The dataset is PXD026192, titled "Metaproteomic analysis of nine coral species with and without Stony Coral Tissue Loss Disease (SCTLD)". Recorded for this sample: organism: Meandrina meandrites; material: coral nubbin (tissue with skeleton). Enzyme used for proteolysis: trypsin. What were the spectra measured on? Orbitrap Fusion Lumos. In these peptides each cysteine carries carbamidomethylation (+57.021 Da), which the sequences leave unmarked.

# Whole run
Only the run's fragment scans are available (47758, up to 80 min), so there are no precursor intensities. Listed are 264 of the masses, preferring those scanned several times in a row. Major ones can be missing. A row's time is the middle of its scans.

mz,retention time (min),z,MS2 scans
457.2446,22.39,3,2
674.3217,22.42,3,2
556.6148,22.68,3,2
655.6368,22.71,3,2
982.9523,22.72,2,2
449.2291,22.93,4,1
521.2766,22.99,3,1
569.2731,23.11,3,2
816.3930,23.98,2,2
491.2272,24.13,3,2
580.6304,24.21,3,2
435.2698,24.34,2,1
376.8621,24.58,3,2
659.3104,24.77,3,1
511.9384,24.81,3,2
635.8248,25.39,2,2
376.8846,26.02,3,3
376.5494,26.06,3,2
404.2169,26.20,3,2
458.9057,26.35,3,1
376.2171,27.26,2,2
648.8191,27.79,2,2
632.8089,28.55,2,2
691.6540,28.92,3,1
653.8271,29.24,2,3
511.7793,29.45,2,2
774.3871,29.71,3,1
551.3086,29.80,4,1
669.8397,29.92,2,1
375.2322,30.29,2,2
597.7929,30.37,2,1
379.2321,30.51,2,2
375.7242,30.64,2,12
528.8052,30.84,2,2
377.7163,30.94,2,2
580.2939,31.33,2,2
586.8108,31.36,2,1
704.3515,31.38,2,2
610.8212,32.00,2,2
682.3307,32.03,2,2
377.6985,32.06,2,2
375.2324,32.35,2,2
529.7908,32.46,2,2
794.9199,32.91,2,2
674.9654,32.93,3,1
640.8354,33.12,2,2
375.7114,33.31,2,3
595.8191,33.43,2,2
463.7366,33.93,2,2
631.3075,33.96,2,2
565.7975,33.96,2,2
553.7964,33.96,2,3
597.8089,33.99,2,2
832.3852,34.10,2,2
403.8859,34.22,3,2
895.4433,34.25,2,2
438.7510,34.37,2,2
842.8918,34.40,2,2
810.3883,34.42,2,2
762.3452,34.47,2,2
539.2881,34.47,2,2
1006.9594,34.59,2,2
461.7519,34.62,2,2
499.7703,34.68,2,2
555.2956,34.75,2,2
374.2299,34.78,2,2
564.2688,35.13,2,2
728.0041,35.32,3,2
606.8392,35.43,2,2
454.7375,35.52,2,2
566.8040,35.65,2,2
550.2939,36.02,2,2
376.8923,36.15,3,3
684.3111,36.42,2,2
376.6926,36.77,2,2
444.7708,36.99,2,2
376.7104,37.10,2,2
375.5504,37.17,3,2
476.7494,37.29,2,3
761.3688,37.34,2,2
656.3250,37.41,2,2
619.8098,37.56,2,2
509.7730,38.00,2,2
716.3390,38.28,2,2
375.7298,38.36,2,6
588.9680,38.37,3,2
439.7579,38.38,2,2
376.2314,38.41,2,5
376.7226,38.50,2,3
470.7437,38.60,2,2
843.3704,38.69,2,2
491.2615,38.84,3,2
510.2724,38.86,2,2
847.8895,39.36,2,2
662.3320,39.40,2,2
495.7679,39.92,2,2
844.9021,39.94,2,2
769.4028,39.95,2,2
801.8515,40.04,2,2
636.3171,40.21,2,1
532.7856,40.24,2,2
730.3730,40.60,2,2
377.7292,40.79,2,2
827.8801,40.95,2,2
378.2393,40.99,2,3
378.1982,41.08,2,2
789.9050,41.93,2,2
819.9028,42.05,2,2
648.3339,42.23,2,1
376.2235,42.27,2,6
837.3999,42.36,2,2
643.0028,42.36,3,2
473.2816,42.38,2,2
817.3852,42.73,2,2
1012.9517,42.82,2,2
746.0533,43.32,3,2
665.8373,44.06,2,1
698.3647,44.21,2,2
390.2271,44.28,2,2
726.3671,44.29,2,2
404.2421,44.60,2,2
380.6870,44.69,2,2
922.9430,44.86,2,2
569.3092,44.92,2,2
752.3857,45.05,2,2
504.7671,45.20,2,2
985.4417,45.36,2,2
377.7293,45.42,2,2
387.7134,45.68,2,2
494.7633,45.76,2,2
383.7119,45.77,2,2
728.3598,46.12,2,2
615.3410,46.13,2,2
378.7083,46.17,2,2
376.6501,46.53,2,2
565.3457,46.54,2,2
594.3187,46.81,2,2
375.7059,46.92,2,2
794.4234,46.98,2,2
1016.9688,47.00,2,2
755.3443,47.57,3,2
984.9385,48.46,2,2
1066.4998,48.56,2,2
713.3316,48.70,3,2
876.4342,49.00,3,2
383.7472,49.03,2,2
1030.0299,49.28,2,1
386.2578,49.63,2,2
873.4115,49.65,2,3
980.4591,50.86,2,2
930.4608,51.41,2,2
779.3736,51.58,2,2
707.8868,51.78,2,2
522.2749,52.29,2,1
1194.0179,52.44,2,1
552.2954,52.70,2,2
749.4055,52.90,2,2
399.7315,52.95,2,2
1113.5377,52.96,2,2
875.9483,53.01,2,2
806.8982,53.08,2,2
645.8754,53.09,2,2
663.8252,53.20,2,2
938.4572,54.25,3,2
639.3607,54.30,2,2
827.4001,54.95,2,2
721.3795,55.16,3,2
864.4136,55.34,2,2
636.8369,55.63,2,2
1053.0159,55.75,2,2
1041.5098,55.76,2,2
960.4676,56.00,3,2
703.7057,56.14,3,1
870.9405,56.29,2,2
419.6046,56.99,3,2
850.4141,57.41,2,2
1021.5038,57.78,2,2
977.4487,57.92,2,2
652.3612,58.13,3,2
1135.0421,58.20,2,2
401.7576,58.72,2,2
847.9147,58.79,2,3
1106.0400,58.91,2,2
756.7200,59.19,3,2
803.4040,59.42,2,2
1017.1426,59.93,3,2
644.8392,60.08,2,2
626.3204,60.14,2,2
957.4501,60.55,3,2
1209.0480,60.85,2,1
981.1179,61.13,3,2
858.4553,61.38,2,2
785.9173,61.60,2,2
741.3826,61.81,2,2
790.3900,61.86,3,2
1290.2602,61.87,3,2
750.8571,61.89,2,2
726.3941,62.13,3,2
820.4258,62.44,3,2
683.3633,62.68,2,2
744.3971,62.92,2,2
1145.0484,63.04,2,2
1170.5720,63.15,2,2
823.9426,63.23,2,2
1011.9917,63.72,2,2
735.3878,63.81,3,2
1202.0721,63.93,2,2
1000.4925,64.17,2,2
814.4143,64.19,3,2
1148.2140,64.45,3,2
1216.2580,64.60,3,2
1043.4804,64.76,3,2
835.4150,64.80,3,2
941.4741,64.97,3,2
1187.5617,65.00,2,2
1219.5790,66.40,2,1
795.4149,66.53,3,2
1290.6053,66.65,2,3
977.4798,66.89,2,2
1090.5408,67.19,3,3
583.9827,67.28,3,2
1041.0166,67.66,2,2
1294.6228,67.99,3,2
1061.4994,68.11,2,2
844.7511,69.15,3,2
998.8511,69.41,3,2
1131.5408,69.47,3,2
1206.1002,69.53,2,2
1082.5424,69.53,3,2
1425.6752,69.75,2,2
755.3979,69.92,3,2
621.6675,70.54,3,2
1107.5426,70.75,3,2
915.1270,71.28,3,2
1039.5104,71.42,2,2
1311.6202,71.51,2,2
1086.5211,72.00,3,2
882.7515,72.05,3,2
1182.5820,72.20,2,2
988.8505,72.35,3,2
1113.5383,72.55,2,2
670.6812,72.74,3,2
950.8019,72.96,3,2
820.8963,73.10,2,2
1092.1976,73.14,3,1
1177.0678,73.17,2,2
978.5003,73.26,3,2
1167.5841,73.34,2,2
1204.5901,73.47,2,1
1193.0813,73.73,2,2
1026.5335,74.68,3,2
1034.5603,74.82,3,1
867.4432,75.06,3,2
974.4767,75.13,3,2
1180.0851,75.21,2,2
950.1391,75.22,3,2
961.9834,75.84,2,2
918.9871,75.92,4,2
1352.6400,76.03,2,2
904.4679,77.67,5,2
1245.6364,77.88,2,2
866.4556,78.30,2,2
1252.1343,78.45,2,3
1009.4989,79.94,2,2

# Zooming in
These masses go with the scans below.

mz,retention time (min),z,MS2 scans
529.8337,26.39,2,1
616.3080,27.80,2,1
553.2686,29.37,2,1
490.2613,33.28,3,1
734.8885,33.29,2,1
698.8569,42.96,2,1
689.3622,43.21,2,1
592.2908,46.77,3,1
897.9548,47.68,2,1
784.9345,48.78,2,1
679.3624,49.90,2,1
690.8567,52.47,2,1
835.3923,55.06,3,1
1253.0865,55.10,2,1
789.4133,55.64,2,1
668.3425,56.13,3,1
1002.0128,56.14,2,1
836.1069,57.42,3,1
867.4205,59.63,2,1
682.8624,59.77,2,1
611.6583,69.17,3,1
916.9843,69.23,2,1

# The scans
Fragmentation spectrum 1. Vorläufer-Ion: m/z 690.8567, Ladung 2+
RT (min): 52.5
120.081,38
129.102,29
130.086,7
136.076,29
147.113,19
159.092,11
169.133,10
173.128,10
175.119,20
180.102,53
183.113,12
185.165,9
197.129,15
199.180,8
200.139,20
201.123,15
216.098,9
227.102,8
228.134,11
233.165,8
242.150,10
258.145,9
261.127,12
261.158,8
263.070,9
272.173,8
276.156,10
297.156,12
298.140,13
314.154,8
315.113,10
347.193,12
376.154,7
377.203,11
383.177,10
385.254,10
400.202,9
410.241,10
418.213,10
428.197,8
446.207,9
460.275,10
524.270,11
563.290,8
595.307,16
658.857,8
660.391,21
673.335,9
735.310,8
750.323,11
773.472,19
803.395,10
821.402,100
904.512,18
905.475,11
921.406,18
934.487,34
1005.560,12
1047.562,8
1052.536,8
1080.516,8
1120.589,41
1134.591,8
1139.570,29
Candidate sequences:
1. LM[Oxidation]DTMISLLAEK | 0.99
Assignments: 129.102: y1-H2O; 130.086: y1-NH3; 147.113: y1; 197.129: b2-CH4SO; 258.145: y2-H2O; 261.127: b2; 276.156: y2; 347.193: y3; 376.154: b3; 460.275: y4; 658.857: prec-CH4SO++; 660.391: y6; 773.472: y7; 904.512: y8; 1005.560: y9; 1120.589: y10

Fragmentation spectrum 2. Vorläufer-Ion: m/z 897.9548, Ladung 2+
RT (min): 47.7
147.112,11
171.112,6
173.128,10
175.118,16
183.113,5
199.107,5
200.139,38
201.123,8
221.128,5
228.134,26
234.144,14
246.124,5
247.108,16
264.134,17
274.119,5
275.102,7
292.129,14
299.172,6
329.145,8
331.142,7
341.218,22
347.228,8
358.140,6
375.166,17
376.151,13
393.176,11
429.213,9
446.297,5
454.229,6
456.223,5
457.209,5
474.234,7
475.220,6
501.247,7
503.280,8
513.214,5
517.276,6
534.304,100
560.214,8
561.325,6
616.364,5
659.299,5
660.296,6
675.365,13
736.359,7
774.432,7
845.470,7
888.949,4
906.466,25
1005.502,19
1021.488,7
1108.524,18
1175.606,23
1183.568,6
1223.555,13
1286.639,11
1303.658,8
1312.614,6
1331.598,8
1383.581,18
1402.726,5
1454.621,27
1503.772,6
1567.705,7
Candidate sequences:
1. QYTVQGICAVNDVISK | 0.99
Assignments: 147.112: y1; 234.144: y2; 264.134: a2; 274.119: b2-H2O; 275.102: b2-NH3; 292.129: b2; 299.172: internal-QGI; 329.145: internal-VND; 331.142: internal-GIC; 347.228: y3; 375.166: b3-H2O; 376.151: b3-NH3; 393.176: b3; 446.297: y4; 474.234: b4-H2O; 475.220: b4-NH3; 561.325: y5; 660.296: b6-NH3; 675.365: y6; 774.432: y7; 845.470: y8; 888.949: prec-H2O++; 1005.502: y9; 1175.606: y11; 1286.639: y12-NH3; 1303.658: y12; 1331.598: b12-H2O; 1402.726: y13; 1503.772: y14

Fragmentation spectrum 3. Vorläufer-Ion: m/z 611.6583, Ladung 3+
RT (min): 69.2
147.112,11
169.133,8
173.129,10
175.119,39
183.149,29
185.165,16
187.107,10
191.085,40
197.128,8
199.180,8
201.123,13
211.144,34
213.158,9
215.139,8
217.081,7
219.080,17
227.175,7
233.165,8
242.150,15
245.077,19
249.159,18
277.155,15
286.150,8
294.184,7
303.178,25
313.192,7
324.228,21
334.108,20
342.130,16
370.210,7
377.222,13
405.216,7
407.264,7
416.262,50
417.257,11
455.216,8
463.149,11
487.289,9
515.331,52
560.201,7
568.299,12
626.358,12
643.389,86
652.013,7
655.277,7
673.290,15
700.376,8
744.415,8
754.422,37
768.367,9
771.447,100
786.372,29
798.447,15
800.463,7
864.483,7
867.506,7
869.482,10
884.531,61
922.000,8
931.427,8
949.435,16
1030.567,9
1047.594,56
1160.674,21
Candidate sequences:
1. SMDEPLLYLQQVLQR | 0.99
Assignments: 175.119: y1; 183.149: internal-PL-CO; 185.165: internal-VL-CO; 191.085: a2; 199.180: internal-LL-CO; 211.144: internal-PL; 213.158: internal-VL; 217.081: internal-DE-CO; 219.080: b2; 227.175: internal-LL; 242.150: internal-LQ; 245.077: internal-DE; 249.159: internal-LY-CO; 277.155: internal-LY; 286.150: y2-NH3; 303.178: y2; 324.228: internal-PLL; 334.108: b3; 342.130: internal-DEP; 370.210: internal-LQQ; 405.216: internal-YLQ; 416.262: y3; 455.216: internal-DEPL; 463.149: b4; 487.289: internal-PLLY; 515.331: y4; 560.201: b5; 626.358: y5-NH3; 643.389: y5; 655.277: b6-H2O; 673.290: b6; 754.422: y6-NH3; 768.367: b7-H2O; 771.447: y6; 786.372: b7; 867.506: y7-NH3; 884.531: y7; 931.427: b8-H2O; 949.435: b8; 1030.567: y8-NH3; 1047.594: y8; 1160.674: y9

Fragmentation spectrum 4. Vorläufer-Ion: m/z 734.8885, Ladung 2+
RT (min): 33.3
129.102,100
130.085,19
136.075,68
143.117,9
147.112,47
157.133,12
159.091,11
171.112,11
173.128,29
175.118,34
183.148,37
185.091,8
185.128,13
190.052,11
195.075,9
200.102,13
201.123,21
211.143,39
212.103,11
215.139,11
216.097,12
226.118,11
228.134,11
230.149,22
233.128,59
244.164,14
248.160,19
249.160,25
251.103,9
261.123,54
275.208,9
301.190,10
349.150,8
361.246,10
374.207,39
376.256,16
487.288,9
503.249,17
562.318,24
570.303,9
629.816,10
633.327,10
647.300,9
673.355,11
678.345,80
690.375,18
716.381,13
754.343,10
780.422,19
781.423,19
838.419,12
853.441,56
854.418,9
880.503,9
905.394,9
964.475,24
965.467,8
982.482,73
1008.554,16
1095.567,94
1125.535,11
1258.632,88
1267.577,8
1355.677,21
Candidate sequences:
1. LPYIEYQGETKK | 0.99
Assignments: 129.102: y1-H2O; 130.085: y1-NH3; 136.075: imm Y; 147.112: y1; 183.148: a2; 211.143: b2; 230.149: internal-TK; 233.128: internal-PY-CO; 261.123: internal-PY; 275.208: y2; 349.150: internal-YQG; 374.207: b3; 376.256: y3; 487.288: b4; 503.249: internal-PYIE; 562.318: y5; 629.816: y10++; 673.355: y6-NH3; 678.345: y11++; 690.375: y6; 853.441: y7; 964.475: b8; 965.467: y8-NH3; 982.482: y8; 1095.567: y9; 1258.632: y10; 1355.677: y11

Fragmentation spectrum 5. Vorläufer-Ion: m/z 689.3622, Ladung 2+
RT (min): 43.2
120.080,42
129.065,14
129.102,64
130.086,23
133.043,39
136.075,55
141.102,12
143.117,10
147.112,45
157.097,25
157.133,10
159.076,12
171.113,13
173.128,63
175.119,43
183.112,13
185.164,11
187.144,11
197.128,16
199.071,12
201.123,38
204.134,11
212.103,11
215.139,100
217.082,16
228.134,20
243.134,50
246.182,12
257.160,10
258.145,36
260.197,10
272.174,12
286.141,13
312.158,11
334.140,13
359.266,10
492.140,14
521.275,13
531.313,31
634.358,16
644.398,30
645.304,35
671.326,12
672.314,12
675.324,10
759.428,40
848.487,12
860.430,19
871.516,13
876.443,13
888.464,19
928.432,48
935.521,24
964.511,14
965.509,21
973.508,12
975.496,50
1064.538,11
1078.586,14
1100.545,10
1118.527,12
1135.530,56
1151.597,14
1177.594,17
Candidate sequences:
1. SIGFIGHYLDQK | 0.90
Assignments: 120.080: imm F; 129.102: y1-H2O; 130.086: y1-NH3; 136.075: imm Y; 147.112: y1; 173.128: a2; 183.112: b2-H2O; 201.123: b2; 257.160: y2-H2O; 258.145: b3; 860.430: y7; 973.508: y8; 1177.594: y10
Probable second peptide in the scan: VGASESTLLNM[Oxidation]LK/2 at m/z 689.87, with 157.097: b2; 228.134: b3; 260.197: y2; 521.275: y4; 634.358: y5; 848.487: y7; 935.521: y8; 1151.597: y10

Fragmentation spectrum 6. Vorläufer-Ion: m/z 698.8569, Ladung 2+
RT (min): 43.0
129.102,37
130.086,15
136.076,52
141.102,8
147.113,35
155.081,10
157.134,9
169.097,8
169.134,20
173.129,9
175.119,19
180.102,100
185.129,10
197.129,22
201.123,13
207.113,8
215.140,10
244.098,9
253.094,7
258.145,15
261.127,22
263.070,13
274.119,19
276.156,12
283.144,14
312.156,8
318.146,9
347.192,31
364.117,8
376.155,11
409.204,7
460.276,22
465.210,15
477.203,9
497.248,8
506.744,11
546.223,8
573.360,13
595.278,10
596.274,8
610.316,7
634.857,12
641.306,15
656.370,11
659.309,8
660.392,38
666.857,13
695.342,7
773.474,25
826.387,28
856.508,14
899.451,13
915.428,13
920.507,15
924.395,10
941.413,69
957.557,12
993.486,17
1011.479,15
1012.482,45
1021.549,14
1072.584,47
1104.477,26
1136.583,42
Compared with scan 1, this peptide measures about 16.00 Da heavier. The peaks in common include that scan's b2, b3, y1, y2, y3, y4, y6 and y7. Shifted by that mass: that scan's y8 to 920.507, y9 to 1021.549, y10 to 1136.583.
Candidate sequences:
1. LM[Oxidation]DTM[Oxidation]ISLLAEK | 0.99
Assignments: 129.102: y1-H2O; 130.086: y1-NH3; 147.113: y1; 197.129: b2-CH4SO; 258.145: y2-H2O; 261.127: b2; 276.156: y2; 312.156: b3-CH4SO; 347.192: y3; 364.117: internal-M[Oxidation]DT; 376.155: b3; 460.276: y4; 477.203: b4; 573.360: y5; 660.392: y6; 666.857: prec-CH4SO++; 773.474: y7; 856.508: y8-CH4SO; 920.507: y8; 957.557: y9-CH4SO; 1021.549: y9; 1072.584: y10-CH4SO; 1136.583: y10

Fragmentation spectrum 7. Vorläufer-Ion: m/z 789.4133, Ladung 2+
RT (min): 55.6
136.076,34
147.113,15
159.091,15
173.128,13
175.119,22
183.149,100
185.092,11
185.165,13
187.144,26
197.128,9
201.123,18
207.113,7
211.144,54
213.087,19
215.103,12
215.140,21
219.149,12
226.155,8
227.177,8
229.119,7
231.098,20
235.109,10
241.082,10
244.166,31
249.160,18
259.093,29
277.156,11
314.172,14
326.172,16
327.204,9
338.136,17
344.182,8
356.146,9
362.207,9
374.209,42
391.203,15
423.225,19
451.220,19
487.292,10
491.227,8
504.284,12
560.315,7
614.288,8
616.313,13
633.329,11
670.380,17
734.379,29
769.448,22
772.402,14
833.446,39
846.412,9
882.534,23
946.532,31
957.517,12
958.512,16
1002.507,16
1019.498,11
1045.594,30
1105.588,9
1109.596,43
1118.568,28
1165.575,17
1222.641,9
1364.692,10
Candidate sequences:
1. EEPIYIVTELM[Oxidation]PK | 0.99
Assignments: 136.076: imm Y; 147.113: y1; 226.155: y2-H2O; 231.098: a2; 241.082: b2-H2O; 244.166: y2; 259.093: b2; 326.172: internal-TEL-H2O; 327.204: y3-CH4SO; 338.136: b3-H2O; 344.182: internal-TEL; 356.146: b3; 374.209: internal-PIY; 391.203: y3; 451.220: b4-H2O; 487.292: internal-PIYI; 504.284: y4; 614.288: b5-H2O; 633.329: y5; 670.380: y6-CH4SO; 734.379: y6; 769.448: y7-CH4SO; 833.446: y7; 882.534: y8-CH4SO; 946.532: y8; 1045.594: y9-CH4SO; 1109.596: y9

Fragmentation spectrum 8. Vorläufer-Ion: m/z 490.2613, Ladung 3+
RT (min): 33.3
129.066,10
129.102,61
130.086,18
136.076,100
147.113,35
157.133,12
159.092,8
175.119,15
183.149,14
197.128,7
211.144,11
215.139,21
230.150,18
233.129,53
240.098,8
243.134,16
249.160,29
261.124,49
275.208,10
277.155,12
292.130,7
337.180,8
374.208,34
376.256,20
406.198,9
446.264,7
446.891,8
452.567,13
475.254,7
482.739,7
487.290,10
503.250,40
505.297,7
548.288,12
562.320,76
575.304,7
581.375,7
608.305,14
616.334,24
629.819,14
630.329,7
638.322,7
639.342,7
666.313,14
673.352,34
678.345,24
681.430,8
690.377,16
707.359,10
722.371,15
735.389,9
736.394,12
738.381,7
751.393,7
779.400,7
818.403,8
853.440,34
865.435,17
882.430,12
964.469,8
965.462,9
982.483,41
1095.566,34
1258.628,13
Same neutral mass as scan 4, at another charge and at about the same time. The peaks in common include scan 4's y5, y6, y7, y8, y9, y10, y10++ and y11++.
Candidate sequences:
1. LPYIEYQGETKK | 0.99
Assignments: 129.102: y1-H2O; 130.086: y1-NH3; 136.076: imm Y; 147.113: y1; 183.149: a2; 211.144: b2; 215.139: internal-IE-CO; 230.150: internal-TK; 233.129: internal-PY-CO; 243.134: internal-IE; 249.160: internal-YI-CO; 261.124: internal-PY; 275.208: y2; 277.155: internal-YI; 292.130: internal-YQ; 337.180: y6-NH3++; 374.208: b3; 376.256: y3; 406.198: internal-YIE; 452.567: y11+++; 482.739: y8-H2O++; 487.290: b4; 503.250: internal-PYIE; 505.297: y4; 548.288: y9++; 562.320: y5; 616.334: b5; 629.819: y10++; 666.313: internal-PYIEY; 673.352: y6-NH3; 678.345: y11++; 690.377: y6; 779.400: b6; 853.440: y7; 964.469: b8; 965.462: y8-NH3; 982.483: y8; 1095.566: y9; 1258.628: y10

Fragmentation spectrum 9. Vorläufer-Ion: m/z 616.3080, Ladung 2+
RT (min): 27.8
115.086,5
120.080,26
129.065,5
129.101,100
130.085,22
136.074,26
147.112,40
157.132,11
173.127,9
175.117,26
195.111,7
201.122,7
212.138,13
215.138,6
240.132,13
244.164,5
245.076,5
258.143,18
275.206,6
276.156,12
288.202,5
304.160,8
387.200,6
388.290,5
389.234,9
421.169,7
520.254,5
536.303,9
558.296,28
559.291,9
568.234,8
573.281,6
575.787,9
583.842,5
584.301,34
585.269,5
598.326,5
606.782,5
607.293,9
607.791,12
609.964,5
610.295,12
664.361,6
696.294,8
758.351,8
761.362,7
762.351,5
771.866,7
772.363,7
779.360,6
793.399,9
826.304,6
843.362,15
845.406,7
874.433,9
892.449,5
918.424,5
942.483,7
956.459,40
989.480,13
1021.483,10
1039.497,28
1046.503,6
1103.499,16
Candidate sequences:
1. KM[Oxidation]YEQFLEK | 0.99
Assignments: 120.080: imm F; 129.101: y1-H2O; 130.085: y1-NH3; 136.074: imm Y; 147.112: y1; 212.138: b2-CH4SO; 258.143: y2-H2O; 276.156: y2; 389.234: y3; 421.169: internal-YEQ; 536.303: y4; 568.234: b4; 584.301: prec-CH4SO++; 607.293: prec-H2O++; 607.791: prec-NH3++; 664.361: y5; 696.294: b5; 793.399: y6; 843.362: b6; 892.449: b7-CH4SO; 956.459: b7; 1021.483: b8-CH4SO; 1039.497: y8-CH4SO; 1103.499: y8

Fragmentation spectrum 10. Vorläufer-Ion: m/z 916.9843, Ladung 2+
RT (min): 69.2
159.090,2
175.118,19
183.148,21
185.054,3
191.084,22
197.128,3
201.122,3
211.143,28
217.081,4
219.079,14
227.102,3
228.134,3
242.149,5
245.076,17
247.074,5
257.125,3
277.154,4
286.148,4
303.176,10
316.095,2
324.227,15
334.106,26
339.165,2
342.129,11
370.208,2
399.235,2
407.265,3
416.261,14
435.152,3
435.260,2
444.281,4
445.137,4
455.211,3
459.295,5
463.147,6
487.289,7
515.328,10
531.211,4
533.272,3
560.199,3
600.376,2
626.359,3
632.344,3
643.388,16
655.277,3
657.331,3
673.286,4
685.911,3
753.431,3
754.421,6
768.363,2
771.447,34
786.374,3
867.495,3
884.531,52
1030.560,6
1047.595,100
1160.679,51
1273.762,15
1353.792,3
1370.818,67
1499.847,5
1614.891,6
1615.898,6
Same neutral mass as scan 3, at another charge and at about the same time. Shared peaks include that scan's y2, y3, y4, y5, y6, y7, y8 and y9.
Candidate sequences:
1. SMDEPLLYLQQVLQR | 0.99
Assignments: 175.118: y1; 183.148: internal-PL-CO; 191.084: a2; 211.143: internal-PL; 217.081: internal-DE-CO; 219.079: b2; 227.102: internal-EP; 228.134: internal-QV; 242.149: internal-LQ; 245.076: internal-DE; 247.074: internal-MD; 257.125: internal-QQ; 277.154: internal-LY; 286.148: y2-NH3; 303.176: y2; 316.095: b3-H2O; 324.227: internal-PLL; 334.106: b3; 342.129: internal-DEP; 370.208: internal-LQQ; 399.235: y3-NH3; 416.261: y3; 435.152: a4; 445.137: b4-H2O; 455.211: internal-DEPL; 463.147: b4; 487.289: internal-PLLY; 515.328: y4; 533.272: internal-YLQQ; 560.199: b5; 600.376: internal-PLLYL; 626.359: y5-NH3; 643.388: y5; 655.277: b6-H2O; 673.286: b6; 685.911: y11++; 754.421: y6-NH3; 768.363: b7-H2O; 771.447: y6; 786.374: b7; 867.495: y7-NH3; 884.531: y7; 1030.560: y8-NH3; 1047.595: y8; 1160.679: y9; 1273.762: y10; 1353.792: y11-NH3; 1370.818: y11; 1499.847: y12; 1614.891: y13; 1615.898: y13 isotope

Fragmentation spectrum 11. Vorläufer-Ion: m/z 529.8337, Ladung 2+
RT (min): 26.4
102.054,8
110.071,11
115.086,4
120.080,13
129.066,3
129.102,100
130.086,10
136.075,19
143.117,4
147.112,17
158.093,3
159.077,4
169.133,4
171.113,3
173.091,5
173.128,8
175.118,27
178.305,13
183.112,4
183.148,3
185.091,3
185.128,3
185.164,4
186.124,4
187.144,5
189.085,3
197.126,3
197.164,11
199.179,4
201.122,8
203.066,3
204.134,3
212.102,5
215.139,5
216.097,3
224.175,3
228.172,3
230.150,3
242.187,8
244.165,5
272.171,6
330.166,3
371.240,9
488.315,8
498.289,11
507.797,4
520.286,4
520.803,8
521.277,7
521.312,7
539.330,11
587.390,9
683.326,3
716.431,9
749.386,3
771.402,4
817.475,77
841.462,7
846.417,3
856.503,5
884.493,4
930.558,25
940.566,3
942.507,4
Candidate sequences:
1. KITEVVITR | 0.99
Assignments: 102.054: imm E; 158.093: y1-NH3; 175.118: y1; 224.175: b2-H2O; 242.187: b2; 330.166: internal-TEV; 371.240: y3-H2O; 488.315: y4; 521.312: prec-NH3++; 587.390: y5; 716.431: y6; 817.475: y7; 930.558: y8

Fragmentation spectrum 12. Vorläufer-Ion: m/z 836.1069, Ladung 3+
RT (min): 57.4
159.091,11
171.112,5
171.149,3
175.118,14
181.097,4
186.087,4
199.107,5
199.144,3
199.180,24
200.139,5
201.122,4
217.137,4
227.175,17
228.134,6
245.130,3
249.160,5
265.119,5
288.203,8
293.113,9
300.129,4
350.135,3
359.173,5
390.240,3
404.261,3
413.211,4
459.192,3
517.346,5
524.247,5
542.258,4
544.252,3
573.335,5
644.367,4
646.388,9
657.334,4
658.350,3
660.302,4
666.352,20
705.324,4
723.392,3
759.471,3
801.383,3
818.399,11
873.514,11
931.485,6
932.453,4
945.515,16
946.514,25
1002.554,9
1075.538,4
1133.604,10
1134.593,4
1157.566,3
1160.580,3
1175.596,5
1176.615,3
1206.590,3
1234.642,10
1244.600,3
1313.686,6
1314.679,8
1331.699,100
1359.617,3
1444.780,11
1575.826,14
Candidate sequences:
1. ILYEGQNIMIPTMENLE[Methyl]VTKR | 0.35
2. ILYEGQNIMIPTMENLEVTK[Methyl]R | 0.25
3. something else | 0.40
Positional isomers that this scan does not fully resolve.
Assignments (first sequence): 171.112: internal-PT-CO; 175.118: y1; 181.097: internal-PT-H2O; 186.087: internal-GQ; 199.107: internal-PT; 199.180: a2; 200.139: internal-NI-CO; 201.122: internal-VT; 217.137: internal-IM-CO; 227.175: b2; 228.134: internal-NI; 245.130: internal-IM; 265.119: internal-YE-CO; 293.113: internal-YE; 300.129: internal-GQN; 350.135: internal-YEG; 359.173: internal-NIM; 390.240: b3; 404.261: y3; 413.211: internal-GQNI; 459.192: internal-PTME; 646.388: y5; 666.352: y11++; 759.471: y6; 801.383: b7-NH3; 818.399: b7; 873.514: y7; 931.485: b8; 1002.554: y8; 1133.604: y9; 1234.642: y10; 1313.686: y11-H2O; 1314.679: y11-NH3; 1331.699: y11; 1444.780: y12; 1575.826: y13

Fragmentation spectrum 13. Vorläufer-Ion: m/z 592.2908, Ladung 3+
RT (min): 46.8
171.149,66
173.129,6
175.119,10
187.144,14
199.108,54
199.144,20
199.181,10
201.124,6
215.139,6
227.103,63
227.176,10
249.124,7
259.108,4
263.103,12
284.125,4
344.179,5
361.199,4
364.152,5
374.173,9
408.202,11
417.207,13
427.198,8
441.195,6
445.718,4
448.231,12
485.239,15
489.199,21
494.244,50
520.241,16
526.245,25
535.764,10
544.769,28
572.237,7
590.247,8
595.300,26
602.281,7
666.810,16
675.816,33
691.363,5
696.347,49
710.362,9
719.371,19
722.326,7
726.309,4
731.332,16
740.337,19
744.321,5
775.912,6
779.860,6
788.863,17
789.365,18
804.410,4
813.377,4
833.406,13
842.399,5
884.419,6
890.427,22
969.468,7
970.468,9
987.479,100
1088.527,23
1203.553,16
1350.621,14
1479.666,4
Candidate sequences:
1. VVPEFDTPGHTFSWR | 0.99
Assignments: 171.149: a2; 175.119: y1; 199.108: internal-TP; 199.144: b2; 227.103: internal-PE; 249.124: internal-TF; 263.103: internal-FD; 361.199: y2; 364.152: internal-FDT; 374.173: internal-PEF; 408.202: y6-H2O++; 417.207: y6++; 445.718: y7++; 448.231: y3; 485.239: y8-H2O++; 489.199: internal-PEFD; 494.244: y8++; 526.245: y13+++; 535.764: y9-H2O++; 544.769: y9++; 590.247: internal-PEFDT; 595.300: y4; 602.281: y10++; 666.810: y11-H2O++; 675.816: y11++; 696.347: y5; 731.332: y12-H2O++; 740.337: y12++; 779.860: y13-H2O++; 788.863: y13++; 789.365: y13++ isotope; 833.406: y6; 890.427: y7; 969.468: y8-H2O; 970.468: y8-H2O isotope; 987.479: y8; 1088.527: y9; 1203.553: y10; 1350.621: y11; 1479.666: y12

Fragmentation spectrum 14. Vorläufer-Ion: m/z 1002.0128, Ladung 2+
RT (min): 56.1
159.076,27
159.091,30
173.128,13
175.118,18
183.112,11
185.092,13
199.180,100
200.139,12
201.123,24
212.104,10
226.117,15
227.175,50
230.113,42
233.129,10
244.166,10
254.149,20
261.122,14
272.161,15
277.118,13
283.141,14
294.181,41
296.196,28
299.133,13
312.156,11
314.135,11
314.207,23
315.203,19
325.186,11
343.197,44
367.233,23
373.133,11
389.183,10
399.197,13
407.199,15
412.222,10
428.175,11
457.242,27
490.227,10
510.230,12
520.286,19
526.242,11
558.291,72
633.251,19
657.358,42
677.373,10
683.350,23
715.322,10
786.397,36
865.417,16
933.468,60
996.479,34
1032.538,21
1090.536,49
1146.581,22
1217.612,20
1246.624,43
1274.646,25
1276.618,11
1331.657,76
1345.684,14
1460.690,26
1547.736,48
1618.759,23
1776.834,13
Candidate sequences:
1. IISAASEGGANVFEVTYFK | 0.99
Assignments: 159.076: internal-SA; 173.128: internal-IS-CO; 183.112: internal-IS-H2O; 199.180: a2; 201.123: internal-IS; 212.104: internal-SAA-H2O; 227.175: b2; 230.113: internal-SAA; 254.149: internal-ISA-H2O; 272.161: internal-ISA; 277.118: internal-FE; 294.181: y2; 296.196: b3-H2O; 314.207: b3; 343.197: internal-ISAA; 367.233: b4-H2O; 457.242: y3; 490.227: internal-NVFE; 558.291: y4; 657.358: y5; 786.397: b9; 933.468: y7; 1032.538: y8; 1146.581: y9; 1217.612: b13; 1274.646: y11; 1331.657: y12; 1460.690: y13; 1547.736: y14; 1618.759: y15; 1776.834: y17

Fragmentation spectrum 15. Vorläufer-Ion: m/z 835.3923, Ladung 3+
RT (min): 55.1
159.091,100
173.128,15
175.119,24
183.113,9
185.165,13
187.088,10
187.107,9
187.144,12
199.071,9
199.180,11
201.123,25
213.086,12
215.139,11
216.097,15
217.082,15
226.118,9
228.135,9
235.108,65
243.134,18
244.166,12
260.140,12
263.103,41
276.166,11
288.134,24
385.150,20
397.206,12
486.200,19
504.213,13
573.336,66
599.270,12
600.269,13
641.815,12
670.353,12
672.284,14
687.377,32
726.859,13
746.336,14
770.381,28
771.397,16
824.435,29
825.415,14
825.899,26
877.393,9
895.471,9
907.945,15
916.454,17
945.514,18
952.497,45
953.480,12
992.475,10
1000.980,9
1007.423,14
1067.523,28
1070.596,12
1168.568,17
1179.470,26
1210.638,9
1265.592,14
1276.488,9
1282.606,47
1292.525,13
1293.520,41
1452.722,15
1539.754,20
Candidate sequences:
1. DTWTWFQSGINTDGAHNPVTTR | 0.99
Assignments: 159.091: imm W; 173.128: internal-VT-CO; 175.119: y1; 183.113: internal-VT-H2O; 199.071: b2-H2O; 201.123: internal-VT; 216.097: internal-QS; 217.082: b2; 228.135: internal-IN; 260.140: internal-TW-CO; 276.166: y2; 288.134: internal-TW; 385.150: b3-H2O; 486.200: b4-H2O; 504.213: b4; 573.336: y5; 641.815: y12++; 670.353: y6-NH3; 672.284: b5-H2O; 687.377: y6; 726.859: y14++; 770.381: y15++; 824.435: y7; 825.415: y16-H2O++; 825.899: y16-NH3++; 895.471: y8; 907.945: y17++; 952.497: y9; 992.475: y18-NH3++; 1000.980: y18++; 1067.523: y10; 1168.568: y11; 1265.592: y12-NH3; 1282.606: y12; 1452.722: y14; 1539.754: y15

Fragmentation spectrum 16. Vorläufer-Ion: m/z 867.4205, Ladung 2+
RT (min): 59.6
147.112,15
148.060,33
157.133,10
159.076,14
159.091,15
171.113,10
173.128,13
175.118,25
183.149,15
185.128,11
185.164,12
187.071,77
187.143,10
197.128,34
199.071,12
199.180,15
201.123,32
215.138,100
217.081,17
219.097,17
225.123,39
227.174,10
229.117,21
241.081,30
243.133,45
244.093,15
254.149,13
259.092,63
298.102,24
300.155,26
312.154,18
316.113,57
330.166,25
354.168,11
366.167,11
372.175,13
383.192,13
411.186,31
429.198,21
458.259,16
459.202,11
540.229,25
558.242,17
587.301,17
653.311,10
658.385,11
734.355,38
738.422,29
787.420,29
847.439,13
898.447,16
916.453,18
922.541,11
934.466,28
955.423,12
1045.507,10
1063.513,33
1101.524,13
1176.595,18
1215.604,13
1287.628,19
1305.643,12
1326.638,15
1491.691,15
Candidate sequences:
1. ELGEELESLKSELEE | 0.99
Assignments: 148.060: y1; 159.076: internal-GE-CO; 171.113: internal-LG; 173.128: internal-SL-CO; 187.071: internal-GE; 199.071: internal-ES-H2O; 201.123: internal-SL; 215.138: a2; 217.081: internal-ES; 225.123: b2-H2O; 243.133: b2; 259.092: y2-H2O; 298.102: internal-GEE-H2O; 300.155: b3; 312.154: internal-LES-H2O; 316.113: internal-GEE; 330.166: internal-LES; 372.175: y3-H2O; 411.186: b4-H2O; 429.198: b4; 458.259: internal-ESLK; 540.229: b5-H2O; 558.242: b5; 653.311: b6-H2O; 734.355: y6; 847.439: y7; 916.453: y8-H2O; 934.466: y8; 1045.507: y9-H2O; 1063.513: y9; 1176.595: y10; 1215.604: b11; 1287.628: y11-H2O; 1305.643: y11; 1326.638: b12-H2O; 1491.691: y13

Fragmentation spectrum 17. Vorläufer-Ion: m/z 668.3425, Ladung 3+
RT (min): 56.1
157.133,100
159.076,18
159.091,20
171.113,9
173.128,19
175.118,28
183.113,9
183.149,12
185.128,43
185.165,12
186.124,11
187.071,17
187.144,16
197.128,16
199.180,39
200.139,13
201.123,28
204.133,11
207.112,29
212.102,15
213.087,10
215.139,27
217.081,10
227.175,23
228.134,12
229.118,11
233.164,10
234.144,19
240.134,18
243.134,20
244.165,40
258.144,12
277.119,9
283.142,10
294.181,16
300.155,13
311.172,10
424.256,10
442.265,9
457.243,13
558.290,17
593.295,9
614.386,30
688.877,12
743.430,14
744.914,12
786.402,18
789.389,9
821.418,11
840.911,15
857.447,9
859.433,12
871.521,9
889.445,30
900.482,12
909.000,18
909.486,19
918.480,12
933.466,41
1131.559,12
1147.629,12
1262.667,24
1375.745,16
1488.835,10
The same neutral mass as scan 14, in a different charge state and at about the same time. Recurring here: that scan's b2, b9, y2, y3, y4 and y7.
Candidate sequences:
1. IISAASEGGANVFEVTYFK | 0.90
Assignments: 199.180: a2; 227.175: b2; 294.181: y2; 457.243: y3; 558.290: y4; 786.402: b9; 857.447: b10; 933.466: y7

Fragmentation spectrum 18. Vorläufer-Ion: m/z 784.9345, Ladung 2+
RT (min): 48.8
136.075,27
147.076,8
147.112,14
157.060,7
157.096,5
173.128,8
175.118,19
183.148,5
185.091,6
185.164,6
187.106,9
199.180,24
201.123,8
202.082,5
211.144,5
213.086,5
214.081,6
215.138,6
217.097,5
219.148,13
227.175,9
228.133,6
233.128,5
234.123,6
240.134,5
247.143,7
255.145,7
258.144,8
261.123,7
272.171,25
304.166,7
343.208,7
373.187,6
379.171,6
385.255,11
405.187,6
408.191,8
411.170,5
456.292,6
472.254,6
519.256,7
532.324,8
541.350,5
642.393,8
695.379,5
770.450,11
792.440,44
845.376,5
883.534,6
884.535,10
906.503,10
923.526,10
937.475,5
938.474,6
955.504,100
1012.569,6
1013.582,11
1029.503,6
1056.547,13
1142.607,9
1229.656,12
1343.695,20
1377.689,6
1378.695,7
Candidate sequences:
1. LINSEEIQSVIRPA | 0.90
Assignments: 187.106: y2; 199.180: a2; 227.175: b2; 343.208: y3; 456.292: y4; 642.393: y6; 770.450: y7; 883.534: y8; 1012.569: y9

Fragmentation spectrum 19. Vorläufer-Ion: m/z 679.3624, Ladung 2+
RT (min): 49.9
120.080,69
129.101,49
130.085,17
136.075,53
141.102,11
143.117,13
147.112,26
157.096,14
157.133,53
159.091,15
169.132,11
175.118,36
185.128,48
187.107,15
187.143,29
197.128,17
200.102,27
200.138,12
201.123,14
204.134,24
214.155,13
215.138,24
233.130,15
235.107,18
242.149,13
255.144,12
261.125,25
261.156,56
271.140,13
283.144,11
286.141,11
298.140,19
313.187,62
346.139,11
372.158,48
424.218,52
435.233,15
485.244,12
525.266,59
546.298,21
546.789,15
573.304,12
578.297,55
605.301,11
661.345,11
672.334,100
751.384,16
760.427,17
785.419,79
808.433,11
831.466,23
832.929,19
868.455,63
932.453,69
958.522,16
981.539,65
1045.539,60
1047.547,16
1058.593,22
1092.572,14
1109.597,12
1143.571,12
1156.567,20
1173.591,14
Candidate sequences:
1. LAQLM[Oxidation]LFTYGGK | 0.99
Assignments: 120.080: imm F; 129.101: y1-H2O; 130.085: y1-NH3; 136.075: imm Y; 147.112: y1; 157.133: a2; 185.128: b2; 187.107: y2-NH3; 200.102: internal-AQ; 204.134: y2; 214.155: internal-QL-CO; 233.130: internal-LM[Oxidation]-CO; 242.149: internal-QL; 261.125: internal-LM[Oxidation]; 261.156: y3; 313.187: b3; 424.218: y4; 525.266: y5; 573.304: b5; 578.297: y10-H2O++; 672.334: y6; 785.419: y7; 868.455: y8-CH4SO; 932.453: y8; 981.539: y9-CH4SO; 1045.539: y9; 1109.597: y10-CH4SO; 1156.567: y10-NH3; 1173.591: y10

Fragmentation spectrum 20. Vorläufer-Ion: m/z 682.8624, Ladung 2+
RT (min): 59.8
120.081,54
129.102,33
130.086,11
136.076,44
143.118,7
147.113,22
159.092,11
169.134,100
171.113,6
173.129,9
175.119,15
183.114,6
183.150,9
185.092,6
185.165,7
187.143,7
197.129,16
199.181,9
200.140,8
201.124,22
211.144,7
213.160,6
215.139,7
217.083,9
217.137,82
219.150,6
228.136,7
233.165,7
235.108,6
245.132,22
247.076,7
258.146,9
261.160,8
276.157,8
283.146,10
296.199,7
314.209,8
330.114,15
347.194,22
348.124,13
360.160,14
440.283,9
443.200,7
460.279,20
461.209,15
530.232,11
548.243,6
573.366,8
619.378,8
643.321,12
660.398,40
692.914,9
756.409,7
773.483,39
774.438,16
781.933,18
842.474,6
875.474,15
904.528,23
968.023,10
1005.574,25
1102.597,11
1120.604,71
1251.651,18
Relative to scan 1, the neutral mass is about 15.99 Da lighter. Recurring here: scan 1's y2, y3, y4, y6, y7, y8, y9 and y10. Shifted by that mass: that scan's b2 to 245.132, b3 to 360.160.
Candidate sequences:
1. LMDTMISLLAEK | 0.99
Assignments: 129.102: y1-H2O; 130.086: y1-NH3; 147.113: y1; 173.129: internal-IS-CO; 183.114: internal-IS-H2O; 201.124: internal-IS; 217.083: internal-DT; 217.137: a2; 245.132: b2; 247.076: internal-MD; 258.146: y2-H2O; 276.157: y2; 296.199: internal-ISL-H2O; 314.209: internal-ISL; 330.114: internal-MDT-H2O; 347.194: y3; 348.124: internal-MDT; 360.160: b3; 443.200: b4-H2O; 460.279: y4; 461.209: b4; 573.366: y5; 660.398: y6; 773.483: y7; 904.528: y8; 1005.574: y9; 1102.597: y10-H2O; 1120.604: y10; 1251.651: y11

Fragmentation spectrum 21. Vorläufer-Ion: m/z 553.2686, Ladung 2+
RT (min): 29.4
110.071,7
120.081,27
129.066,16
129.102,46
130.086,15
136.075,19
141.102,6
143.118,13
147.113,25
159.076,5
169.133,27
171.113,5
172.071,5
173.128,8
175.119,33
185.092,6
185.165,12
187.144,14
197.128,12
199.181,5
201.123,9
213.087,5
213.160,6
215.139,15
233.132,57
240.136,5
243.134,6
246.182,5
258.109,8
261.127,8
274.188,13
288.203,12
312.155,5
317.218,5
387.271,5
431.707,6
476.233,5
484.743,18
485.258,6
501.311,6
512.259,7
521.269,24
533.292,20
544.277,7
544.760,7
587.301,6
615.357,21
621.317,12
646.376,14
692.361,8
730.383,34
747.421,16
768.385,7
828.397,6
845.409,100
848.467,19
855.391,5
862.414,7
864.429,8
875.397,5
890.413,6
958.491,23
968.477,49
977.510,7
Candidate sequences:
1. M[Oxidation]LDDNNLVR | 0.99
Assignments: 175.119: y1; 197.128: b2-CH4SO; 233.132: a2; 261.127: b2; 274.188: y2; 312.155: b3-CH4SO; 387.271: y3; 501.311: y4; 521.269: prec-CH4SO++; 544.760: prec-NH3++; 615.357: y5; 730.383: y6; 845.409: y7; 958.491: y8

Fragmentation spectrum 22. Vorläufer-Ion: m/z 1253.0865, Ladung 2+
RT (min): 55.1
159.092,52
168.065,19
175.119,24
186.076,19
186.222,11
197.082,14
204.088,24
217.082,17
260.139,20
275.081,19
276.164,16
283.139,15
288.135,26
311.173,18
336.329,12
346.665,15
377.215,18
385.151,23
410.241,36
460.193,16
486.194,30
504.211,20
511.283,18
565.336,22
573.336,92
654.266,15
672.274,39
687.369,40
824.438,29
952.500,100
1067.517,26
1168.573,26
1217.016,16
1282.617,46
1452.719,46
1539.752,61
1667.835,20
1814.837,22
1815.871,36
Candidate sequences:
1. DTWTWFQSGINTDGAHNPVTTR isolated at M+1 | 0.95
Assignments: 159.092: imm W; 175.119: y1; 217.082: b2; 260.139: internal-TW-CO; 276.164: y2; 288.135: internal-TW; 311.173: internal-NPV; 377.215: y3; 385.151: b3-H2O; 486.194: b4-H2O; 504.211: b4; 573.336: y5; 672.274: b5-H2O; 824.438: y7; 952.500: y9; 1067.517: y10; 1168.573: y11; 1282.617: y12; 1452.719: y14; 1539.752: y15

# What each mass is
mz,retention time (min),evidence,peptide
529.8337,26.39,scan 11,KITEVVITR
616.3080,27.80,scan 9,KM[Oxidation]YEQFLEK
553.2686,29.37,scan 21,M[Oxidation]LDDNNLVR
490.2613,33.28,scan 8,LPYIEYQGETKK
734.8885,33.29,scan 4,LPYIEYQGETKK
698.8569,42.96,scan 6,LM[Oxidation]DTM[Oxidation]ISLLAEK
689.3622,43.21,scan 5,SIGFIGHYLDQK
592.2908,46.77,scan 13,VVPEFDTPGHTFSWR
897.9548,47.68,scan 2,QYTVQGICAVNDVISK
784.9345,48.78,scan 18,LINSEEIQSVIRPA
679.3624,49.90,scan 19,LAQLM[Oxidation]LFTYGGK
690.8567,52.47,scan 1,LM[Oxidation]DTMISLLAEK
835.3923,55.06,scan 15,DTWTWFQSGINTDGAHNPVTTR
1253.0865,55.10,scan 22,DTWTWFQSGINTDGAHNPVTTR isolated at M+1
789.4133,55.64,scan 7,EEPIYIVTELM[Oxidation]PK
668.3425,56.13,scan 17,IISAASEGGANVFEVTYFK
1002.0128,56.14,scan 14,IISAASEGGANVFEVTYFK
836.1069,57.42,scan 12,ILYEGQNIMIPTMENLE[Methyl]VTKR (only a guess)
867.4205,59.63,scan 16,ELGEELESLKSELEE
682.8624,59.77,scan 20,LMDTMISLLAEK
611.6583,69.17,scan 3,SMDEPLLYLQQVLQR
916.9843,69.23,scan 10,SMDEPLLYLQQVLQR